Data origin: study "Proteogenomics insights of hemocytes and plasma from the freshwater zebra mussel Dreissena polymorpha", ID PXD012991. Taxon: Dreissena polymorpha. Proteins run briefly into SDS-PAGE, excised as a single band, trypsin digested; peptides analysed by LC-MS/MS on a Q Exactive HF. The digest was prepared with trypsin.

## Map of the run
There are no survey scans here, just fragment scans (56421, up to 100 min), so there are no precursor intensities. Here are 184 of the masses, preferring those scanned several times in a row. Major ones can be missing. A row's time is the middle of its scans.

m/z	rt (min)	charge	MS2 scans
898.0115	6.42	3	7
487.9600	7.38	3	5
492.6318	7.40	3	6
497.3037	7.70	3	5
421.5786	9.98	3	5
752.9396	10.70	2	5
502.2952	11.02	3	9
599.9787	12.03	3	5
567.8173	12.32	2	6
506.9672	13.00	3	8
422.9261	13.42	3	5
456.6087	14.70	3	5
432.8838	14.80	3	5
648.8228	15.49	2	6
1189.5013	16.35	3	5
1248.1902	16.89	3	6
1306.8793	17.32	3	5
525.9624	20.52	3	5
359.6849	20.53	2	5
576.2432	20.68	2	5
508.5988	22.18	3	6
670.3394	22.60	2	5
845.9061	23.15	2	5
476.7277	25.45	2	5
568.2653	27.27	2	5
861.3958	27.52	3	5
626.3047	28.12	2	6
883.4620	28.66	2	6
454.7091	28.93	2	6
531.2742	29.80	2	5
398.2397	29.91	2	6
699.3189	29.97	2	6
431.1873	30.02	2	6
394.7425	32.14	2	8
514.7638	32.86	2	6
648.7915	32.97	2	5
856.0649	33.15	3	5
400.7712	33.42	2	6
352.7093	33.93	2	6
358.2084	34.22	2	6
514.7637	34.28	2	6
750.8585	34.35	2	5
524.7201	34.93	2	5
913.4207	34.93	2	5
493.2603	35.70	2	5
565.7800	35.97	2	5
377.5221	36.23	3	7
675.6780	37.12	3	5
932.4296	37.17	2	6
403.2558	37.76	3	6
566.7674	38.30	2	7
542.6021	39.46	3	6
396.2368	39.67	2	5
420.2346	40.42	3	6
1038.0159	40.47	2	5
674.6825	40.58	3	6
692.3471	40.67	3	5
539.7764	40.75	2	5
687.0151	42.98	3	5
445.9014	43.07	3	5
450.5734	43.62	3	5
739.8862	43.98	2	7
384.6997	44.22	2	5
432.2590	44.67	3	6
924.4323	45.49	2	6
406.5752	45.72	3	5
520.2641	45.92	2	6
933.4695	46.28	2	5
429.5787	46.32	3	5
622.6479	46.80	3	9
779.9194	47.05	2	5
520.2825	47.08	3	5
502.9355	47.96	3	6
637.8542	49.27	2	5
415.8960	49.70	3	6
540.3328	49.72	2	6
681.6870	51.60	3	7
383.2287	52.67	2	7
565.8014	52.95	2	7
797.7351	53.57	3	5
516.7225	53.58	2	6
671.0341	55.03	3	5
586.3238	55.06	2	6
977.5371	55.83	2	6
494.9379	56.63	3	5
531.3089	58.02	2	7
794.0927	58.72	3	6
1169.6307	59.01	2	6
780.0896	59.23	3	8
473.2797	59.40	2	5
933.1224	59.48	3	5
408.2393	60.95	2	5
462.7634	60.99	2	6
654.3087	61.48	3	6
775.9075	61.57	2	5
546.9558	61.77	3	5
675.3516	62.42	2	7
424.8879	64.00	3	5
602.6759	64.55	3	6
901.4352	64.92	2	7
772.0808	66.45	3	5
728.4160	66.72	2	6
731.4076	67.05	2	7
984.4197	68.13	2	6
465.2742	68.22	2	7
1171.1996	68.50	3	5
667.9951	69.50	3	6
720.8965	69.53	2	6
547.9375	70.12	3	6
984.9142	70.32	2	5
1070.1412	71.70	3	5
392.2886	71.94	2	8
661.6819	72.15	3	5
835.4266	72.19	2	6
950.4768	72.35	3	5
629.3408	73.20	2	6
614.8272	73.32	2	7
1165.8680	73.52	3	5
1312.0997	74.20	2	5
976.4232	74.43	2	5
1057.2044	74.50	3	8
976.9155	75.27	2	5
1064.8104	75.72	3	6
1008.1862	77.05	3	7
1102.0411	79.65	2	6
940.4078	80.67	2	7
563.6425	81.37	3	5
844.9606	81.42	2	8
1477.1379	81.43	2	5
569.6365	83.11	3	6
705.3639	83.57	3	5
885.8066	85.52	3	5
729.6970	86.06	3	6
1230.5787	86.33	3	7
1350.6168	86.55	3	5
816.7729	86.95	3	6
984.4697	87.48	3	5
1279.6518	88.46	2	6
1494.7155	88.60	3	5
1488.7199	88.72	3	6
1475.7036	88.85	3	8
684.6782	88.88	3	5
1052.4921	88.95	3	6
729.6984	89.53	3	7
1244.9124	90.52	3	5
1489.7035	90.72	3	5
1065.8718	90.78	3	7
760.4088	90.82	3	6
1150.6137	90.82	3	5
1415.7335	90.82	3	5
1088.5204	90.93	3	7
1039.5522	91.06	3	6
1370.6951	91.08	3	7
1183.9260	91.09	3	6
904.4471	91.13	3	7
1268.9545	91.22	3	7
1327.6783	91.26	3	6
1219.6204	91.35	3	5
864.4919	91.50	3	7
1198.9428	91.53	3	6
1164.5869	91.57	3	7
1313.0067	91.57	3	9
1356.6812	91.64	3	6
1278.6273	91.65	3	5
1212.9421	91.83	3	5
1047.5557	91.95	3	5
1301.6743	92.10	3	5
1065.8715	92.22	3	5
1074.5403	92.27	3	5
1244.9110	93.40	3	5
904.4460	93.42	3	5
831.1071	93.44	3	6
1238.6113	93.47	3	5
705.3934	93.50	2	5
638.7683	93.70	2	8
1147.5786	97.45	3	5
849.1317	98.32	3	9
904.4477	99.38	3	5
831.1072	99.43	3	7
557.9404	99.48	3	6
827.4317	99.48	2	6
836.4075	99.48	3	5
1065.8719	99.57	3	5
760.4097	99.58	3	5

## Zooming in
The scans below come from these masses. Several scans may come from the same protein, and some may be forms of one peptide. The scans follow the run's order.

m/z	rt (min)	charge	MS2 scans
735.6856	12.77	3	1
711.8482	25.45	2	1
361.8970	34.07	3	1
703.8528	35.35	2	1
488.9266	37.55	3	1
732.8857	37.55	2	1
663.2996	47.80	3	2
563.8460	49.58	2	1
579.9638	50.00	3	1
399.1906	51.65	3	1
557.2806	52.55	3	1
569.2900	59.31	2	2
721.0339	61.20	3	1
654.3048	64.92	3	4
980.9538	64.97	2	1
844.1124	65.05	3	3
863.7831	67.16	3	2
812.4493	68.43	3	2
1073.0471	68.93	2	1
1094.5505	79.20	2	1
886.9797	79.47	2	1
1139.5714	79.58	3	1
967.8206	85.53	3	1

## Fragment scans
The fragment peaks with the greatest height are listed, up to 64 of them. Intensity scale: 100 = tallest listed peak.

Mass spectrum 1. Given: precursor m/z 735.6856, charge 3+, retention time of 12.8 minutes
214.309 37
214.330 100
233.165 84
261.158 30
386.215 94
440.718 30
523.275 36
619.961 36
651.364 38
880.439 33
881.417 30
Best match: IFSPHGKGEENEGGDKHPNR (prob. 90%)
Ions assigned:
- a2, 233.17
- b2, 261.16
- y3, 386.22
- y8^2, 440.72
- y4, 523.28
- y5, 651.36
- y8, 880.44

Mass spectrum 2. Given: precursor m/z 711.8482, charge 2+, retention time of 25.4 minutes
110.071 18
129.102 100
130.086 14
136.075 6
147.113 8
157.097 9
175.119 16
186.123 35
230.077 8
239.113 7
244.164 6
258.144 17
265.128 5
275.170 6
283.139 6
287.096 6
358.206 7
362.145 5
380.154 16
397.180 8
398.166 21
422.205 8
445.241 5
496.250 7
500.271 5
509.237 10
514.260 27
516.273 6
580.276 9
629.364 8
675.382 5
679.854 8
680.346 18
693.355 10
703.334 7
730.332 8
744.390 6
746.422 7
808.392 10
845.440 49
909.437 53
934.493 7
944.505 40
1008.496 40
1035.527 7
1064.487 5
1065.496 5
Best match: DNGKVTDLASM(ox)QK (prob. 99%)
Ions assigned:
- y1-H2O, 129.10
- y1-NH3, 130.09
- y1, 147.11
- b2, 230.08
- y2-NH3, 258.14
- y2, 275.17
- b3, 287.10
- y3-CH4SO, 358.21
- b4-H2O, 397.18
- b4-NH3, 398.17
- y3, 422.21
- y4-CH4SO, 445.24
- b5-H2O, 496.25
- y4, 509.24
- b5, 514.26
- y5-CH4SO, 516.27
- y5, 580.28
- y6-CH4SO, 629.36
- y6, 693.36
- p-NH3^2, 703.33
- b7, 730.33
- y7-CH4SO, 744.39
- y7, 808.39
- y8, 909.44
- y9-CH4SO, 944.51
- y9, 1008.50

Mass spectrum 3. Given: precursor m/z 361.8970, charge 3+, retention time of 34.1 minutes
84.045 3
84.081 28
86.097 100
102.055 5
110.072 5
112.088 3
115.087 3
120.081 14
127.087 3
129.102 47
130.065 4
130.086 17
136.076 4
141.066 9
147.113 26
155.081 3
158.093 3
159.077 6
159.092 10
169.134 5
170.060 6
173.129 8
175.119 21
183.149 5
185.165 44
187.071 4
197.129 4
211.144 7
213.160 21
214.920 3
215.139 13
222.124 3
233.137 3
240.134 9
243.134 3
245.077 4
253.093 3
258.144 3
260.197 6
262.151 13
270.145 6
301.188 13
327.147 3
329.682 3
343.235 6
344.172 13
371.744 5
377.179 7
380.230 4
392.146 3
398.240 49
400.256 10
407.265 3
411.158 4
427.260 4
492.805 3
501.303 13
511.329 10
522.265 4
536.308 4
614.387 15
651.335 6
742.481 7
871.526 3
Best match: VLEKLTGPVK (prob. 99%)
Ions assigned:
- immonium E-H2O, 84.05
- immonium K-NH3, 84.08
- immonium L/I, 86.10
- immonium E, 102.06
- int GP-CO, 127.09
- y1-H2O, 129.10
- y1-NH3, 130.09
- int TG-H2O, 141.07
- y1, 147.11
- int GP, 155.08
- int TG, 159.08
- int PV-CO, 169.13
- a2, 185.17
- int PV, 197.13
- b2, 213.16
- int LT, 215.14
- int EK-H2O, 240.13
- int LE, 243.13
- int EK, 258.14
- y3, 343.24
- y7^2, 371.74
- y4, 400.26
- y8-H2O^2, 427.26
- y9^2, 492.81
- y5, 501.30
- y6, 614.39
- y7, 742.48
- y8, 871.53

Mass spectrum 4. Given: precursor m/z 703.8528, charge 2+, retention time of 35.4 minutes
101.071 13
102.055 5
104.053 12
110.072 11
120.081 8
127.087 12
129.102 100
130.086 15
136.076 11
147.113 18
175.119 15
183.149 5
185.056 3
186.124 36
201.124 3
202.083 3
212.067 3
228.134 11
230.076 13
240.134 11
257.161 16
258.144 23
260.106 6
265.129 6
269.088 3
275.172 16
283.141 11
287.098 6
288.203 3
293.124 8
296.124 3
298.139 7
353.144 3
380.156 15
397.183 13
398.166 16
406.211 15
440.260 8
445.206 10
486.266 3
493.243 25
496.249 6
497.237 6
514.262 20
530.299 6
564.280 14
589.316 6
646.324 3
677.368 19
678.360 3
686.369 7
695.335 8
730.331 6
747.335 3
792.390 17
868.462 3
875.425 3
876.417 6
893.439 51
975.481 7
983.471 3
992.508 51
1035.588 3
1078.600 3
Against scan 2, this peptide measures about 15.99 Da lighter. The peaks in common include scan 2's b2, b3, b5, b7, y1 and y2. Moved by the same mass: scan 2's y3 to 406.21, y4 to 493.24, y5 to 564.28, y6 to 677.37, y7 to 792.39.
Best match: DNGKVTDLASMQK (prob. 99%)
Ions assigned:
- immonium Q, 101.07
- immonium M, 104.05
- y1-H2O, 129.10
- y1-NH3, 130.09
- y1, 147.11
- int GK, 186.12
- int VT, 201.12
- a2, 202.08
- b2-H2O, 212.07
- b2, 230.08
- y2-H2O, 257.16
- y2-NH3, 258.14
- int MQ, 260.11
- b3-H2O, 269.09
- y2, 275.17
- b3, 287.10
- b4-H2O, 397.18
- b4-NH3, 398.17
- y3, 406.21
- a5, 486.27
- y4, 493.24
- b5-H2O, 496.25
- b5-NH3, 497.24
- b5, 514.26
- y5, 564.28
- y11^2, 589.32
- y6, 677.37
- p-NH3^2, 695.34
- b7, 730.33
- y7, 792.39
- y8-H2O, 875.43
- y8-NH3, 876.42
- y8, 893.44
- y9-NH3, 975.48
- b10-H2O, 983.47
- y9, 992.51

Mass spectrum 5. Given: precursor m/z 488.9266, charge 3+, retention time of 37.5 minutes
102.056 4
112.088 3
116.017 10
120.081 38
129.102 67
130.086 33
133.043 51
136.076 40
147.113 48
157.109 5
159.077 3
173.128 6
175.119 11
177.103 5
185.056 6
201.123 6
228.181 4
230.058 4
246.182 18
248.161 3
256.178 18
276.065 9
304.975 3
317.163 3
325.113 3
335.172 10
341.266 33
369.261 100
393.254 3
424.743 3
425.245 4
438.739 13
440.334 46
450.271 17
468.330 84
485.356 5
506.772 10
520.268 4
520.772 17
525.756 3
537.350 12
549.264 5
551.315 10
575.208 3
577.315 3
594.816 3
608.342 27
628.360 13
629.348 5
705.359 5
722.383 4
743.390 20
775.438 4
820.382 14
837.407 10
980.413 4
Best match: RVIVC(cam)DNGTGFVK (prob. 99%)
Ions assigned:
- immonium R-NH3, 112.09
- b2-NH3^2, 120.08
- y1-H2O, 129.10
- y1-NH3, 130.09
- immonium C(cam), 133.04
- y1, 147.11
- int GT, 159.08
- a2, 228.18
- y2, 246.18
- b2, 256.18
- int C(cam)D, 276.07
- a3, 341.27
- b3, 369.26
- y3, 393.25
- a4, 440.33
- y4, 450.27
- b4, 468.33
- y5, 551.32
- y6, 608.34
- b5, 628.36
- y7-NH3, 705.36
- y7, 722.38
- b6, 743.39
- y8-NH3, 820.38
- y8, 837.41
- y9-NH3, 980.41

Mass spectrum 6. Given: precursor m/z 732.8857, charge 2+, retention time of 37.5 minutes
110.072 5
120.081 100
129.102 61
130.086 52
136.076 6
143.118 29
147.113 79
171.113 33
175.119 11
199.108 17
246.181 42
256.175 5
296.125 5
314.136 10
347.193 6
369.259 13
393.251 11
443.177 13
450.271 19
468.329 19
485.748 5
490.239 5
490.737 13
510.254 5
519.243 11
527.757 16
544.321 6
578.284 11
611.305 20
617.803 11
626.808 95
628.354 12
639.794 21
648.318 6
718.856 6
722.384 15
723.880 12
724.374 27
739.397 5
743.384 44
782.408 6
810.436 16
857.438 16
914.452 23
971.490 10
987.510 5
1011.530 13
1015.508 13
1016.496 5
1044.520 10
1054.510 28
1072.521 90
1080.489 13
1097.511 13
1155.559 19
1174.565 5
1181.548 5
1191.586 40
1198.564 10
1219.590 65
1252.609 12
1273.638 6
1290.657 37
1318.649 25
The same neutral mass as scan 5, in a different charge state and at about the same time. Shared peaks include that scan's b4, b5, b6, y1, y2, y3, y4 and y7.
Best match: RVIVC(cam)DNGTGFVK (prob. 99%)
Ions assigned:
- immonium F, 120.08
- y1-H2O, 129.10
- y1-NH3, 130.09
- y1, 147.11
- y2, 246.18
- b2, 256.18
- b3, 369.26
- y3, 393.25
- y4, 450.27
- b4, 468.33
- b10-H2O^2, 527.76
- b5, 628.35
- y7, 722.38
- p-H2O^2, 723.88
- p-NH3^2, 724.37
- b6, 743.38
- b7, 857.44
- b8, 914.45
- a9, 987.51
- b9, 1015.51
- a10, 1044.52
- b10-H2O, 1054.51
- b10, 1072.52
- y11-H2O, 1191.59
- b11, 1219.59
- y12-H2O, 1290.66
- b12, 1318.65

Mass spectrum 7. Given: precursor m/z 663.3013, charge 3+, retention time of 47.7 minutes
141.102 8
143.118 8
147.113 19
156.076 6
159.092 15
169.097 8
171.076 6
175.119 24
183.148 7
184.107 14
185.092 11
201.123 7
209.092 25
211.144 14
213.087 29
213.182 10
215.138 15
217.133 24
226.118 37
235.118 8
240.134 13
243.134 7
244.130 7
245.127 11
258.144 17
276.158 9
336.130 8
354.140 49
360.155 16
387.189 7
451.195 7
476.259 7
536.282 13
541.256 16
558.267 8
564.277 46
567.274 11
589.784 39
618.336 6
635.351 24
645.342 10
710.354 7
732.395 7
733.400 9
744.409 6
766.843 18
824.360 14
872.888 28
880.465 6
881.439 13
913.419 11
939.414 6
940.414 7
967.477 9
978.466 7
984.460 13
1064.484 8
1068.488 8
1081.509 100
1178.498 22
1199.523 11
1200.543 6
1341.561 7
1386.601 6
Best match: DKPDFWMTREDYQEK (prob. 99%)
Ions assigned:
- y1, 147.11
- immonium W, 159.09
- b2-H2O, 226.12
- b2, 244.13
- y2-H2O, 258.14
- y2, 276.16
- int PDF, 360.16
- y3-NH3, 387.19
- y4, 567.27
- y11^2, 766.84
- y12^2, 824.36
- y13^2, 872.89
- y8, 1068.49
- y9, 1199.52

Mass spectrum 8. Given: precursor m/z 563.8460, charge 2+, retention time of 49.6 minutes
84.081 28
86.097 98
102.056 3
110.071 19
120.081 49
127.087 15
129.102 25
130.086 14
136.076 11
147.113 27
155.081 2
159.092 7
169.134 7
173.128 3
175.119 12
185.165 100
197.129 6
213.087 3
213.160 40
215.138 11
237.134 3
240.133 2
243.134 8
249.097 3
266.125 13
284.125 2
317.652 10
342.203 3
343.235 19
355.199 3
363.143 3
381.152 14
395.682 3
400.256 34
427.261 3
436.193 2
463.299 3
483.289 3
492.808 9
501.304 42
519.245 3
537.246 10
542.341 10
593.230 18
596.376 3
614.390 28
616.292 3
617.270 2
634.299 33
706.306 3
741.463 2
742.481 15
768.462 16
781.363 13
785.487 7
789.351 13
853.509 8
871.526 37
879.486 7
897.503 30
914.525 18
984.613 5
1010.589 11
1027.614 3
Compared with scan 3, the neutral mass is about 43.01 Da heavier. Shared peaks include scan 3's b2, y1, y3, y4, y5 and y6. Shifted by that mass: that scan's y7 to 785.49, y8 to 914.53.
Best match: VLEK(carb)LTGPVK (prob. 90%)
Ions assigned:
- immonium K-NH3, 84.08
- immonium L/I, 86.10
- immonium E, 102.06
- int GP-CO, 127.09
- y1-H2O, 129.10
- y1-NH3, 130.09
- y1, 147.11
- int GP, 155.08
- int PV-CO, 169.13
- a2, 185.17
- int PV, 197.13
- b2, 213.16
- int LT, 215.14
- int LE, 243.13
- b3, 342.20
- y3, 343.24
- int TGPV, 355.20
- y4, 400.26
- y5-H2O, 483.29
- y5, 501.30
- y6-H2O, 596.38
- y6, 614.39
- y7-NH3, 768.46
- y7, 785.49
- y8-NH3, 897.50
- y8, 914.53
- y9-NH3, 1010.59
- y9, 1027.61

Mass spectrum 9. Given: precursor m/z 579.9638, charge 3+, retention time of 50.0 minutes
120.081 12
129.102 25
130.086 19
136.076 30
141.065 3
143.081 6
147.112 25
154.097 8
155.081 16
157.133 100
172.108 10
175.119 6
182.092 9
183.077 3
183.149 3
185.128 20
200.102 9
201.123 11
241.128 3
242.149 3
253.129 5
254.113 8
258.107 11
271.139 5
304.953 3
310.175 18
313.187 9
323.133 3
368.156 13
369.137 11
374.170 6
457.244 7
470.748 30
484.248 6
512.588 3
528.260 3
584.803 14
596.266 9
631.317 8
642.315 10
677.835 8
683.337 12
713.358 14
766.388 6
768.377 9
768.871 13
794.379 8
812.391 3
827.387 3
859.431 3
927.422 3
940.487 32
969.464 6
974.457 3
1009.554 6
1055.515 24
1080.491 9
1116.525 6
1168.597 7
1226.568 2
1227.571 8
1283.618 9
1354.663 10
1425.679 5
Best match: AIQAADIDTRPEFYK (prob. 99%)
Ions assigned:
- immonium F, 120.08
- y1-H2O, 129.10
- y1-NH3, 130.09
- immonium Y, 136.08
- int AA, 143.08
- y1, 147.11
- a2, 157.13
- int QA-CO, 172.11
- b2, 185.13
- int QA, 200.10
- int IQ, 242.15
- int AAD, 258.11
- int QAA, 271.14
- y2, 310.18
- b3, 313.19
- int PEF, 374.17
- y3, 457.24
- y7^2, 470.75
- int TRPE, 484.25
- y8^2, 528.26
- y9^2, 584.80
- y10^2, 642.32
- y11^2, 677.84
- y5, 683.34
- y12^2, 713.36
- y13-H2O^2, 768.38
- y13-NH3^2, 768.87
- y7, 940.49
- y8, 1055.52
- y9, 1168.60
- y10, 1283.62
- y11, 1354.66

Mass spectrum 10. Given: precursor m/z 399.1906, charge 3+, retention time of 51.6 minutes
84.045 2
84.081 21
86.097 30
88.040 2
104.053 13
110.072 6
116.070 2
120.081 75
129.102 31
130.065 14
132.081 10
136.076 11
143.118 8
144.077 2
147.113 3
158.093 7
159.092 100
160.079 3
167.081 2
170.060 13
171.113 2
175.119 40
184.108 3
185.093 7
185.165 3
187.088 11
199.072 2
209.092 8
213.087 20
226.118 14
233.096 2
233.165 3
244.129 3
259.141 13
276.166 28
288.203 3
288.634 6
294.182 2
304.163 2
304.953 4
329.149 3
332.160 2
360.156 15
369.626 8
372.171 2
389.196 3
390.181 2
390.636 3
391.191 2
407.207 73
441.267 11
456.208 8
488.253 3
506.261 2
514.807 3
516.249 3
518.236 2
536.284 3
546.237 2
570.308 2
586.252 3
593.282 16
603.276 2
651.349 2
Best match: DKPDFWMTR (prob. 98%)
Ions assigned:
- immonium K-NH3, 84.08
- a1, 88.04
- immonium M, 104.05
- immonium F, 120.08
- y1-NH3, 158.09
- immonium W, 159.09
- y1, 175.12
- int PD-CO, 185.09
- int PD, 213.09
- b2-H2O, 226.12
- int MT, 233.10
- b2, 244.13
- y2-NH3, 259.14
- y2, 276.17
- y4-NH3^2, 288.63
- int PDF, 360.16
- y3-H2O, 389.20
- y3-NH3, 390.18
- y3, 407.21
- b4, 456.21
- int KPDF, 488.25
- int PDFW, 546.24
- b5-NH3, 586.25
- y4, 593.28
- b5, 603.28

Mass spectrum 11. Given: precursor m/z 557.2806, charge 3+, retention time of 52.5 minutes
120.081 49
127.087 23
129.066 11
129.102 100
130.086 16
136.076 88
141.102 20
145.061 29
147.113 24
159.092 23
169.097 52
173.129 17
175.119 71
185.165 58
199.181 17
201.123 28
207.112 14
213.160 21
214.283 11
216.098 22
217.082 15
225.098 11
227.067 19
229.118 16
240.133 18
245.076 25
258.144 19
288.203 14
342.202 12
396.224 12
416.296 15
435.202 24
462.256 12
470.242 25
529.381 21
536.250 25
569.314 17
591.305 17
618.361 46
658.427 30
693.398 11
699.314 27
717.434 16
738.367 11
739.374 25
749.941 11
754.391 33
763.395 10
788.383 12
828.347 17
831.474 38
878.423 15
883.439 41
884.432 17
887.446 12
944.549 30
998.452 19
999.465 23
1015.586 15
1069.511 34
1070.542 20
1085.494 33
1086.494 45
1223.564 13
Best match: VLADTTWENAVSHAR (prob. 99%)
Ions assigned:
- immonium W, 159.09
- y1, 175.12
- a2, 185.17
- b2, 213.16
- int AVS-H2O, 240.13
- int AVS, 258.14
- y4, 470.24
- y5, 569.31
- y7, 754.39
- y8, 883.44
- y9, 1069.51

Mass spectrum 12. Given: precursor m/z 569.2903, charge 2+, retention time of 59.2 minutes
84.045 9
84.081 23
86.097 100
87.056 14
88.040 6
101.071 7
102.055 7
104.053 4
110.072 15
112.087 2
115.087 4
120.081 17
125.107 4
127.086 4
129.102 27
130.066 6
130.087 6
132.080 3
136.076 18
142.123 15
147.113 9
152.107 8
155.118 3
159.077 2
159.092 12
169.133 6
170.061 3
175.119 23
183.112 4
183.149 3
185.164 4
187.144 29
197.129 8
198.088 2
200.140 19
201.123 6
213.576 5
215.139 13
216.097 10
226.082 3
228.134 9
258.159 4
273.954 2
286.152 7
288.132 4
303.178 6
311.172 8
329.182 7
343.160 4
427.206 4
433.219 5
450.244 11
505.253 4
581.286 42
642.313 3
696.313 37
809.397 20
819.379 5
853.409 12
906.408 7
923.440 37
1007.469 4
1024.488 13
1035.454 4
Best match: LTNLDMFQR (prob. 99%)
Ions assigned:
- immonium Q-NH3, 84.05
- immonium L/I, 86.10
- immonium N, 87.06
- immonium D, 88.04
- immonium Q, 101.07
- immonium M, 104.05
- immonium R-NH3, 112.09
- immonium F, 120.08
- y1, 175.12
- a2, 187.14
- b2-H2O, 197.13
- int TN-H2O, 198.09
- int NL-CO, 200.14
- b2, 215.14
- int TN, 216.10
- int NL, 228.13
- y2-NH3, 286.15
- y2, 303.18
- b3-H2O, 311.17
- b3, 329.18
- int NLD, 343.16
- y3-NH3, 433.22
- y3, 450.24
- y4, 581.29
- y5, 696.31
- y6, 809.40
- y7-NH3, 906.41
- y7, 923.44
- y8-NH3, 1007.47
- y8, 1024.49

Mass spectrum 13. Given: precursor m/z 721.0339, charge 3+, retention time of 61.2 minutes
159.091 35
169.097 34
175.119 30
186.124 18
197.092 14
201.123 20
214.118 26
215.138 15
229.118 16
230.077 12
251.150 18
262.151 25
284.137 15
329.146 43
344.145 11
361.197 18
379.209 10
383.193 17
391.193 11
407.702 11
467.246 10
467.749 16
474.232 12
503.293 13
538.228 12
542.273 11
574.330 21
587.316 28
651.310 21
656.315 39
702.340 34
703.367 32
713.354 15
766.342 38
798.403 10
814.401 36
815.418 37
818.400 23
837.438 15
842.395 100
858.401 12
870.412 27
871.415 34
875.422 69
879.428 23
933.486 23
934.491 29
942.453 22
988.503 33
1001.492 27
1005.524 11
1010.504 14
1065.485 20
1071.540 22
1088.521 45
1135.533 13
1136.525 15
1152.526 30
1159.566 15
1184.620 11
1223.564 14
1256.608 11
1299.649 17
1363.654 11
Best match: VNDVEIKDIM(ox)IGDEASQLR (prob. 99%)
Ions assigned:
- y1, 175.12
- a2, 186.12
- b2-NH3, 197.09
- b2, 214.12
- b3, 329.15
- int DVE, 344.15
- y4, 503.29
- y5, 574.33
- y6, 703.37
- y7, 818.40
- y8-NH3, 858.40
- y8, 875.42
- y9, 988.50
- y10-CH4SO, 1071.54
- y10, 1135.53
- y11-CH4SO, 1184.62
- y12-CH4SO, 1299.65
- y12, 1363.65
Likely also present: HLQYGGWPASGEIDIM(ox)ESR, 3+, precursor 721.34. Ions: b2 251.15, y2 262.15, b3 379.21, y3 391.19, y4 538.23, b4 542.27, y5 651.31, b6 656.32, y6 766.34, b7 842.40, y7 879.43, y9 1065.49, y10 1152.53, y11 1223.56

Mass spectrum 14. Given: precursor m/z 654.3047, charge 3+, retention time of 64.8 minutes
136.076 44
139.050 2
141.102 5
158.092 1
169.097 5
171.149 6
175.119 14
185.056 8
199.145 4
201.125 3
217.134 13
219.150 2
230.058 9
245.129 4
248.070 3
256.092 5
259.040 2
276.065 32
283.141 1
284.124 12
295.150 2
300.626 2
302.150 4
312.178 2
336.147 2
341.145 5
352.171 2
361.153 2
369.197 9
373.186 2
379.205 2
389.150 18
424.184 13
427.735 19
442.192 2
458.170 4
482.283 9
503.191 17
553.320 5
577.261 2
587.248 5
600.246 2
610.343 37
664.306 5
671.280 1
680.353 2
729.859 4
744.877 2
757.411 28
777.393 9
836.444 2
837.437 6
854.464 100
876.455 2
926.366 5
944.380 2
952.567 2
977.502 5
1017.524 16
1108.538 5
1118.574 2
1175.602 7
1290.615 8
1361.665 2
Best match: C(cam)DLNPADGTYPFGALGHR (prob. 99%)
Ions assigned:
- immonium Y, 136.08
- int PA-CO, 141.10
- y1-NH3, 158.09
- int PA, 169.10
- y1, 175.12
- int PF-CO, 217.13
- int PF, 245.13
- a2, 248.07
- b2, 276.07
- int NPA, 283.14
- int PAD, 284.12
- y2-NH3, 295.15
- int PFG, 302.15
- y2, 312.18
- int PADG, 341.15
- y3-NH3, 352.17
- a3, 361.15
- y3, 369.20
- int PFGA, 373.19
- y7^2, 379.21
- b3, 389.15
- y8^2, 427.74
- int PADGT, 442.19
- y4, 482.28
- b4, 503.19
- y5, 553.32
- b5, 600.25
- y6, 610.34
- b6, 671.28
- y14^2, 729.86
- y7, 757.41
- y8-NH3, 837.44
- y8, 854.46
- b9-H2O, 926.37
- b9, 944.38
- y9, 1017.52
- y10, 1118.57
- y11, 1175.60
- y12, 1290.62
- y13, 1361.67

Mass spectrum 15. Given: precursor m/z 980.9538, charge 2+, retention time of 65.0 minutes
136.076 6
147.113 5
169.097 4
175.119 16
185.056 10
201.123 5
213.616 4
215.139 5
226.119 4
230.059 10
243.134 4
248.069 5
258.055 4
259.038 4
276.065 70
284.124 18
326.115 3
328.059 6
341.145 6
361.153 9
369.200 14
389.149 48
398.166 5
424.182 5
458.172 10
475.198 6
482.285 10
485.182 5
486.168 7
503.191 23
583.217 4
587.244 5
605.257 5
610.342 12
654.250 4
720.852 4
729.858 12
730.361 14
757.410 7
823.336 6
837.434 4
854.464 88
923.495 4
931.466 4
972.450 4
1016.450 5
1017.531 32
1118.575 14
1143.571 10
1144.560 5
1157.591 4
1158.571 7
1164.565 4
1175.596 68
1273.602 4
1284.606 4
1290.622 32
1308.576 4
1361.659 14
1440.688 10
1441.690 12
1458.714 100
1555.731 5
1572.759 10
Same neutral mass as scan 14, at another charge and at about the same time. Recurring here: scan 14's y7, y8, y9, y10, y11, y12, y13 and y14^2.
Best match: C(cam)DLNPADGTYPFGALGHR (prob. 99%)
Ions assigned:
- immonium Y, 136.08
- int PA, 169.10
- y1, 175.12
- a2, 248.07
- b2-H2O, 258.06
- b2, 276.07
- int PAD, 284.12
- int PADG, 341.15
- a3, 361.15
- y3, 369.20
- b3, 389.15
- int NPAD, 398.17
- a4, 475.20
- y4, 482.29
- b4-H2O, 485.18
- b4-NH3, 486.17
- b4, 503.19
- b5-NH3, 583.22
- int PADGTY, 605.26
- y6, 610.34
- b6-NH3, 654.25
- y14-H2O^2, 720.85
- y14^2, 729.86
- y14^2 M+1, 730.36
- y7, 757.41
- y8-NH3, 837.43
- y8, 854.46
- y9, 1017.53
- y10, 1118.58
- y11-H2O, 1157.59
- y11-NH3, 1158.57
- y11, 1175.60
- y12-NH3, 1273.60
- y12, 1290.62
- y13, 1361.66
- y14-NH3, 1441.69
- y14, 1458.71
- y15-NH3, 1555.73
- y15, 1572.76

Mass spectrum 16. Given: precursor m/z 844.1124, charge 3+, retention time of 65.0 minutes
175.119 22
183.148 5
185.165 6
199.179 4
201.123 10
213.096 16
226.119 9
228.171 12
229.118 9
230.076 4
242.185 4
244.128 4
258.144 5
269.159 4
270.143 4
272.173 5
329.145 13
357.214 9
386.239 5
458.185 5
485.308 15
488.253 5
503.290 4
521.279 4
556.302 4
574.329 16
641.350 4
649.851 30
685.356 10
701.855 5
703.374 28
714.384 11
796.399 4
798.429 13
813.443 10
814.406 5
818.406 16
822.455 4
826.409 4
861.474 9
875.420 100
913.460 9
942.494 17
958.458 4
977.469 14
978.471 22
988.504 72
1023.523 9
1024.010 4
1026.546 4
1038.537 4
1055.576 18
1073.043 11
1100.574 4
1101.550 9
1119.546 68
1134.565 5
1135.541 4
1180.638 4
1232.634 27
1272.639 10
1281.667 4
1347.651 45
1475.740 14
Relative to scan 13, this peptide measures about 369.24 Da heavier. Shared peaks include that scan's y1, y4, y5, y6, y7, y8 and y9.
Best match: SAVKVNDVEIKDIMIGDEASQLR (prob. 99%)
Ions assigned:
- y1, 175.12
- int VE-CO, 201.12
- int VK, 228.17
- int VE, 229.12
- int ND, 230.08
- int IK, 242.19
- int KD, 244.13
- b3, 258.14
- int VND, 329.15
- int IKD, 357.21
- b4, 386.24
- int NDVE, 458.19
- b5, 485.31
- int KDIM, 488.25
- y4, 503.29
- y5, 574.33
- b12^2, 649.85
- y6-H2O, 685.36
- y6, 703.37
- b7, 714.38
- b8, 813.44
- y7, 818.41
- y8, 875.42
- b9, 942.49
- y9, 988.50
- y18^2, 1023.52
- b10-NH3, 1038.54
- b10, 1055.58
- y19^2, 1073.04
- y10-H2O, 1101.55
- y10, 1119.55
- y11, 1232.63
- b12-NH3, 1281.67
- y12, 1347.65
- y13, 1475.74

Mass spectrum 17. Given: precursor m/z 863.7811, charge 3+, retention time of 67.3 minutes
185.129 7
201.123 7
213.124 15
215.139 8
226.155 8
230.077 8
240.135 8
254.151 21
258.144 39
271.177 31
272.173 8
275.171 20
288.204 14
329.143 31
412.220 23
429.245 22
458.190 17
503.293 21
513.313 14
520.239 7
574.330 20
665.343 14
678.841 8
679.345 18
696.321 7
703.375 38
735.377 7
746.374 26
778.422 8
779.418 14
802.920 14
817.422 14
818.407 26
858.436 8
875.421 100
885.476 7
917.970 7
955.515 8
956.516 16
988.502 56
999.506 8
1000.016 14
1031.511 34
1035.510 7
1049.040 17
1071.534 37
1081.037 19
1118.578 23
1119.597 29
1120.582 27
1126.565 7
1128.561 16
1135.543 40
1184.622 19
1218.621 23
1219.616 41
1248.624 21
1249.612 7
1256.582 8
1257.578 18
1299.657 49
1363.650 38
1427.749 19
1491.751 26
Relative to scan 16, this peptide measures about 59.01 Da heavier. Shared peaks include that scan's b3, y4, y5, y6, y7, y8 and y9.
Best match: SAVK(carb)VNDVEIKDIM(ox)IGDEASQLR (prob. 90%)
Ions assigned:
- int ND, 230.08
- b3-H2O, 240.14
- b3, 258.14
- y2-NH3, 271.18
- y2, 288.20
- int VND, 329.14
- b4-NH3, 412.22
- b4, 429.25
- int NDVE, 458.19
- y4, 503.29
- y5, 574.33
- y6, 703.38
- y13^2, 746.37
- y14^2, 802.92
- y7, 818.41
- y15-H2O^2, 858.44
- y8, 875.42
- y9, 988.50
- b18-H2O^2, 999.51
- b18-H2O^2 M+1, 1000.02
- y18^2, 1031.51
- b19-NH3^2, 1035.51
- y19-CH4SO^2, 1049.04
- y19^2, 1081.04
- y10, 1135.54
- y11-CH4SO, 1184.62
- y11, 1248.62
- y12-CH4SO, 1299.66
- y12, 1363.65
- y13-CH4SO, 1427.75
- y13, 1491.75

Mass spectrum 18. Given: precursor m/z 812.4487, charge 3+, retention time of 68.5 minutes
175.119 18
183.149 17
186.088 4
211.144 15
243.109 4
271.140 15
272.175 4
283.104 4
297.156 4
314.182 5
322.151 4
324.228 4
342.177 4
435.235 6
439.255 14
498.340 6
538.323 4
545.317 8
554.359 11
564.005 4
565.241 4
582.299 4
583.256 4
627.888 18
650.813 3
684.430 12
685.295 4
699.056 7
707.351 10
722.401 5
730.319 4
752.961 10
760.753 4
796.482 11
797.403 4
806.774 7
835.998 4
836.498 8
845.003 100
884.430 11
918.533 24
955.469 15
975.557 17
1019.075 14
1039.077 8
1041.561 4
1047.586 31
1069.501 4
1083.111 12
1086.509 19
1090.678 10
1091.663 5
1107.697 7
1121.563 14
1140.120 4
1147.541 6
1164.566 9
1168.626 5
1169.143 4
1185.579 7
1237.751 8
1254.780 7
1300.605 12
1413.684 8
Best match: VGNAGSNFPSHIFPSLVGRPIIR (prob. 99%)
Ions assigned:
- y1, 175.12
- int PI-CO, 183.15
- int NA, 186.09
- int PI, 211.14
- int GNA, 243.11
- b3, 271.14
- a4, 314.18
- int PSH, 322.15
- int PII, 324.23
- b4, 342.18
- int PSHI, 435.24
- y4, 498.34
- y10^2, 554.36
- y11^2, 627.89
- y12^2, 684.43
- y20^3, 722.40
- b8-NH3, 730.32
- y13^2, 752.96
- y14^2, 796.48
- p-NH3^3, 806.77
- y15-H2O^2, 836.00
- y15-NH3^2, 836.50
- y15^2, 845.00
- y16^2, 918.53
- y17^2, 975.56
- y18^2, 1019.08
- y19-NH3^2, 1039.08
- y19^2, 1047.59
- y20^2, 1083.11
- y10-NH3, 1090.68
- y10, 1107.70
- y21^2, 1140.12
- y22^2, 1168.63
- y11-NH3, 1237.75
- y11, 1254.78

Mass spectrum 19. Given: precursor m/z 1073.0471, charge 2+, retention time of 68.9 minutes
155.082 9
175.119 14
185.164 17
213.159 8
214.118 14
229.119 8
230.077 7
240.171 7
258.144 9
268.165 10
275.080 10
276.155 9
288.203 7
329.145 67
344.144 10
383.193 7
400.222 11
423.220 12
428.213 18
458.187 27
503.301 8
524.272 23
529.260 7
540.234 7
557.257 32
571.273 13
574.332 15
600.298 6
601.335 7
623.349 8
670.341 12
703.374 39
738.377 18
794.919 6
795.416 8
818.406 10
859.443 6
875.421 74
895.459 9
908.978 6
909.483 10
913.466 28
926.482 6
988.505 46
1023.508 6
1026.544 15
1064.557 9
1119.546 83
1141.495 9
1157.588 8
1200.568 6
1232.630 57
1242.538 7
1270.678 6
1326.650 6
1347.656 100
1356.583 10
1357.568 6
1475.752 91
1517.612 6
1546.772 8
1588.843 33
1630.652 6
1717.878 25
Relative to scan 13, this peptide measures about 16.00 Da lighter. The peaks in common include that scan's b2, b3, y1, y5, y6, y7, y8 and y9. Shifted by that mass: scan 13's y10 to 1119.55, y12 to 1347.66.
Best match: VNDVEIKDIMIGDEASQLR (prob. 99%)
Ions assigned:
- y1, 175.12
- b2, 214.12
- int VE, 229.12
- int ND, 230.08
- y2, 288.20
- b3, 329.15
- int DVE, 344.14
- a4, 400.22
- b4, 428.21
- int NDVE, 458.19
- a5, 529.26
- b5-NH3, 540.23
- b5, 557.26
- y5, 574.33
- b6, 670.34
- y6, 703.37
- y13^2, 738.38
- y14^2, 794.92
- y14^2 M+1, 795.42
- y7, 818.41
- y15^2, 859.44
- y8, 875.42
- b8-H2O, 895.46
- y16^2, 908.98
- y16^2 M+1, 909.48
- b8, 913.47
- y9, 988.51
- y18^2, 1023.51
- b9, 1026.54
- y10, 1119.55
- b10, 1157.59
- y11, 1232.63
- b11, 1270.68
- y12, 1347.66
- y13, 1475.75
- y14, 1588.84
- y15, 1717.88

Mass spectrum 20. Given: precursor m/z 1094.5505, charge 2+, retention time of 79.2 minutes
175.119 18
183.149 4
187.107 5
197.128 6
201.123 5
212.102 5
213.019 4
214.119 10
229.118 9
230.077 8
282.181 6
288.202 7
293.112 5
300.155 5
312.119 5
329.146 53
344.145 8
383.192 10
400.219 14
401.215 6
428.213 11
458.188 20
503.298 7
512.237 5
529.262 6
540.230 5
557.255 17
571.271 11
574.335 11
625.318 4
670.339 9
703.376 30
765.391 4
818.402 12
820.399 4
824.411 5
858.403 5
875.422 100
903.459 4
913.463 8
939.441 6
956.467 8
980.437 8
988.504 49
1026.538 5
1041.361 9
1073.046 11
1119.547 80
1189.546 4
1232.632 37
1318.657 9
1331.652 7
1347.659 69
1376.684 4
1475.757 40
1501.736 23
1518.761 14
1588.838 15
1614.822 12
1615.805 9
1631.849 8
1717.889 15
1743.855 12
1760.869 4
Relative to scan 19, this peptide measures about 43.01 Da heavier. Shared peaks include that scan's y5, y6, y7, y8, y9, y10, y11 and y12. Moved by the same mass: that scan's b8 to 956.47, y13 to 1518.76, y14 to 1631.85, y15 to 1760.87.
Best match: VNDVEIK(carb)DIMIGDEASQLR (prob. 90%)
Ions assigned:
- y1, 175.12
- int VE-CO, 201.12
- b2, 214.12
- int VE, 229.12
- int ND, 230.08
- y2, 288.20
- b3-NH3, 312.12
- b3, 329.15
- int DVE, 344.15
- a4, 400.22
- b4, 428.21
- int NDVE, 458.19
- y4, 503.30
- a5, 529.26
- b5-NH3, 540.23
- b5, 557.26
- y5, 574.34
- b6, 670.34
- y6, 703.38
- y7, 818.40
- b7-NH3, 824.41
- y8-NH3, 858.40
- y8, 875.42
- b8-NH3, 939.44
- b8, 956.47
- y9, 988.50
- y10, 1119.55
- y11, 1232.63
- y12, 1347.66
- y13-NH3, 1501.74
- y13, 1518.76
- y14-NH3, 1614.82
- y14, 1631.85
- y15-NH3, 1743.86
- y15, 1760.87

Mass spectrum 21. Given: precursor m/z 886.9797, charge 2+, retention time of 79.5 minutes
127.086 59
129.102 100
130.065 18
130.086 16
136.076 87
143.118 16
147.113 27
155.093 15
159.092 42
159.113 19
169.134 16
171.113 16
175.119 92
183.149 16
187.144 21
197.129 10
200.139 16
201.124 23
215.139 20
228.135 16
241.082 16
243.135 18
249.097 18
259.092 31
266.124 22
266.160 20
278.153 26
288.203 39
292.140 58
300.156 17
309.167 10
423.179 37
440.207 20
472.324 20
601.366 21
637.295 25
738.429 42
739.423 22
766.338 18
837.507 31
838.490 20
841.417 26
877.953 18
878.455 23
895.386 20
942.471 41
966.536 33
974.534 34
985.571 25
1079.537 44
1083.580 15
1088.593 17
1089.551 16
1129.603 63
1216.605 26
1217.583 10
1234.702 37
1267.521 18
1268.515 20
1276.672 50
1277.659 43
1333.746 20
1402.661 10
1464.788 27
Best match: K(carb)HMVFLGGAVLADIMK (prob. 40%)
Ions assigned:
- y1-H2O, 129.10
- y1-NH3, 130.09
- y1, 147.11
- y2, 278.15
- b2-NH3, 292.14
- b2, 309.17
- b3-NH3, 423.18
- b3, 440.21
- y10, 974.53
- b10, 1083.58
- y13, 1333.75
- y14, 1464.79

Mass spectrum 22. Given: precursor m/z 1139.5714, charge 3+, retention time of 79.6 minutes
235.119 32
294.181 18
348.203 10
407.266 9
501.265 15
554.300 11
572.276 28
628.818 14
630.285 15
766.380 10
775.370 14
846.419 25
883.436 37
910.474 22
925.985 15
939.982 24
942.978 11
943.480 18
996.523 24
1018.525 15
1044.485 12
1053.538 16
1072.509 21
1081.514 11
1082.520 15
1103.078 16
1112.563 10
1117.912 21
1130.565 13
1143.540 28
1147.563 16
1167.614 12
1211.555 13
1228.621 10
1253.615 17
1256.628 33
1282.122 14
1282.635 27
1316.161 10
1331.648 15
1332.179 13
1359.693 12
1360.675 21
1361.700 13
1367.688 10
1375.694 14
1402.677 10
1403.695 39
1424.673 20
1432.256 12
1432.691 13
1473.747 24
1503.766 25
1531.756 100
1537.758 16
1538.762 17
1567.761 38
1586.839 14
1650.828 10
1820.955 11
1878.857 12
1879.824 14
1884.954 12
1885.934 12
Best match: VGGERFEAPEALFQPHLINVEGDGVAEM(ox)LFK selected as M+1 (prob. 99%)
Ions assigned:
- int PH, 235.12
- y2, 294.18
- int PHL, 348.20
- y3, 407.27
- y4, 554.30
- b11^2, 572.28
- b12^2, 628.82
- b14^2, 766.38
- b7, 775.37
- b8, 846.42
- b16^2, 883.44
- y8, 910.47
- b17^2, 939.98
- y17^2, 942.98
- y17^2 M+1, 943.48
- b18^2, 996.52
- y10-CH4SO, 1018.53
- b19^2, 1053.54
- b10, 1072.51
- y10, 1082.52
- b20^2, 1103.08
- p-CH4SO^3, 1117.91
- b11, 1143.54
- y11-CH4SO, 1147.56
- b21^2, 1167.61
- y11, 1211.56
- y22-NH3^2, 1228.62
- b23^2, 1253.62
- b12, 1256.63
- b24^2, 1282.12
- y13-CH4SO, 1360.68
- a13, 1375.69
- b13, 1403.70
- y13, 1424.67
- a14, 1503.77
- b14, 1531.76
- y14, 1537.76
- y14 M+1, 1538.76
- y15-CH4SO, 1586.84
- y15, 1650.83
- y17-CH4SO, 1820.96
- y17, 1884.95

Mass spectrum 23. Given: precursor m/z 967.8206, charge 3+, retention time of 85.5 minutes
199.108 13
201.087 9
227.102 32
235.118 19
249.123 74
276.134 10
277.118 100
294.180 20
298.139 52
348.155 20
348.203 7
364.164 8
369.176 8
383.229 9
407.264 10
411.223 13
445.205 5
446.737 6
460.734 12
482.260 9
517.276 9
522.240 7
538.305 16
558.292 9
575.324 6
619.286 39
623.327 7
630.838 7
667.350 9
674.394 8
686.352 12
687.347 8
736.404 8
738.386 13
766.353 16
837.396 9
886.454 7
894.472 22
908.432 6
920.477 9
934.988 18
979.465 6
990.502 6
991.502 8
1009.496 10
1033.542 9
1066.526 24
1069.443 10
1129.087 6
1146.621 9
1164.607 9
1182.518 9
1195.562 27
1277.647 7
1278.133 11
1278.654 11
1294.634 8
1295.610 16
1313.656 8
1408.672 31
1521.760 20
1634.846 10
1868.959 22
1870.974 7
Best match: FEAPEALFQPHLINVEGDGVAEMLFK (prob. 99%)
Ions assigned:
- int PE-CO, 199.11
- int EA, 201.09
- int PE, 227.10
- int PH, 235.12
- a2, 249.12
- int FQ, 276.13
- b2, 277.12
- y2, 294.18
- int EAP, 298.14
- b3, 348.16
- int PHL, 348.20
- int APEA, 369.18
- y3, 407.26
- int PEAL, 411.22
- b4, 445.21
- y4, 538.31
- int PEALF, 558.29
- y5, 667.35
- int PHLINV, 674.39
- int PEALFQ, 686.35
- y6, 738.39
- y16^2, 886.45
- y8, 894.47
- y17^2, 934.99
- y18-NH3^2, 990.50
- y9-H2O, 991.50
- y9, 1009.50
- y10, 1066.53
- y20^2, 1129.09
- y21^2, 1164.61
- y11, 1195.56
- y23^2, 1277.65
- y12, 1294.63
- y13, 1408.67
- y14, 1521.76
- y15, 1634.85
- y17, 1868.96

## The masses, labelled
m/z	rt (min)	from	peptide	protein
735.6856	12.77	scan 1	IFSPHGKGEENEGGDKHPNR	Uncharacterized protein (A0A9D4RTF1)
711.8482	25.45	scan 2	DNGKVTDLASM(ox)QK	Phospholipase B-like (A0A9D4BIT9)
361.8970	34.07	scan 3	VLEKLTGPVK	Actin-related protein 2 (A0A9D3Z2V3)
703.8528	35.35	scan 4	DNGKVTDLASMQK	Phospholipase B-like (A0A9D4BIT9)
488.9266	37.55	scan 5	RVIVC(cam)DNGTGFVK	Actin-related protein 2 (A0A9D3Z2V3)
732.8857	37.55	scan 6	RVIVC(cam)DNGTGFVK	Actin-related protein 2 (A0A9D3Z2V3)
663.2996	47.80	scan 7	DKPDFWMTREDYQEK	Actin-related protein 2 (A0A9D3Z2V3)
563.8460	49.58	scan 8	VLEK(carb)LTGPVK	Actin-related protein 2 (A0A9D3Z2V3)
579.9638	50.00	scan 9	AIQAADIDTRPEFYK	Actin-related protein 2 (A0A9D3Z2V3)
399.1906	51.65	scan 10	DKPDFWMTR	Actin-related protein 2 (A0A9D3Z2V3)
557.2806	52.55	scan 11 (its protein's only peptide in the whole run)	VLADTTWENAVSHAR	PUM-HD domain-containing protein (A0A9D4BH98) (rests on one peptide)
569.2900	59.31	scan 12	LTNLDMFQR	Phospholipase B-like (A0A9D4BIT9)
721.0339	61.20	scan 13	VNDVEIKDIM(ox)IGDEASQLR	Actin-related protein 2 (A0A9D3Z2V3)
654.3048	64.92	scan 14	C(cam)DLNPADGTYPFGALGHR	Phospholipase B-like (A0A9D4BIT9)
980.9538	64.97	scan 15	C(cam)DLNPADGTYPFGALGHR	Phospholipase B-like (A0A9D4BIT9)
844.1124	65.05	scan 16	SAVKVNDVEIKDIMIGDEASQLR	Actin-related protein 2 (A0A9D3Z2V3)
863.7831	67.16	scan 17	SAVK(carb)VNDVEIKDIM(ox)IGDEASQLR	Actin-related protein 2 (A0A9D3Z2V3)
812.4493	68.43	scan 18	VGNAGSNFPSHIFPSLVGRPIIR	Actin-related protein 2 (A0A9D3Z2V3)
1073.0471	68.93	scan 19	VNDVEIKDIMIGDEASQLR	Actin-related protein 2 (A0A9D3Z2V3)
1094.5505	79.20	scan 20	VNDVEIK(carb)DIMIGDEASQLR	Actin-related protein 2 (A0A9D3Z2V3)
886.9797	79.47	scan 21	K(carb)HMVFLGGAVLADIMK (only a guess)	Actin-related protein 2 (A0A9D3Z2V3), if the peptide is right
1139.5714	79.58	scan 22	VGGERFEAPEALFQPHLINVEGDGVAEM(ox)LFK selected as M+1	Actin-related protein 2 (A0A9D3Z2V3)
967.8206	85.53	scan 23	FEAPEALFQPHLINVEGDGVAEMLFK	Actin-related protein 2 (A0A9D3Z2V3)

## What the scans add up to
- Scans 2, 4, 12, 14 and 15: 3 peptides of Phospholipase B-like (DPMN_083818, A0A9D4BIT9). These scans cover residues 413-425, 456-473 and 482-490 of its 541 residues.
- Scans 3, 5, 6, 7, 8, 9, 10, 13, 16, 17, 18, 19, 20, 22 and 23: 10 peptides of Actin-related protein 2 (DPMN_071390, A0A9D3Z2V3). These scans cover residues 7-65, 254-299, 367-381 and 385-394 of its 394 residues. Scan 21 may belong here too.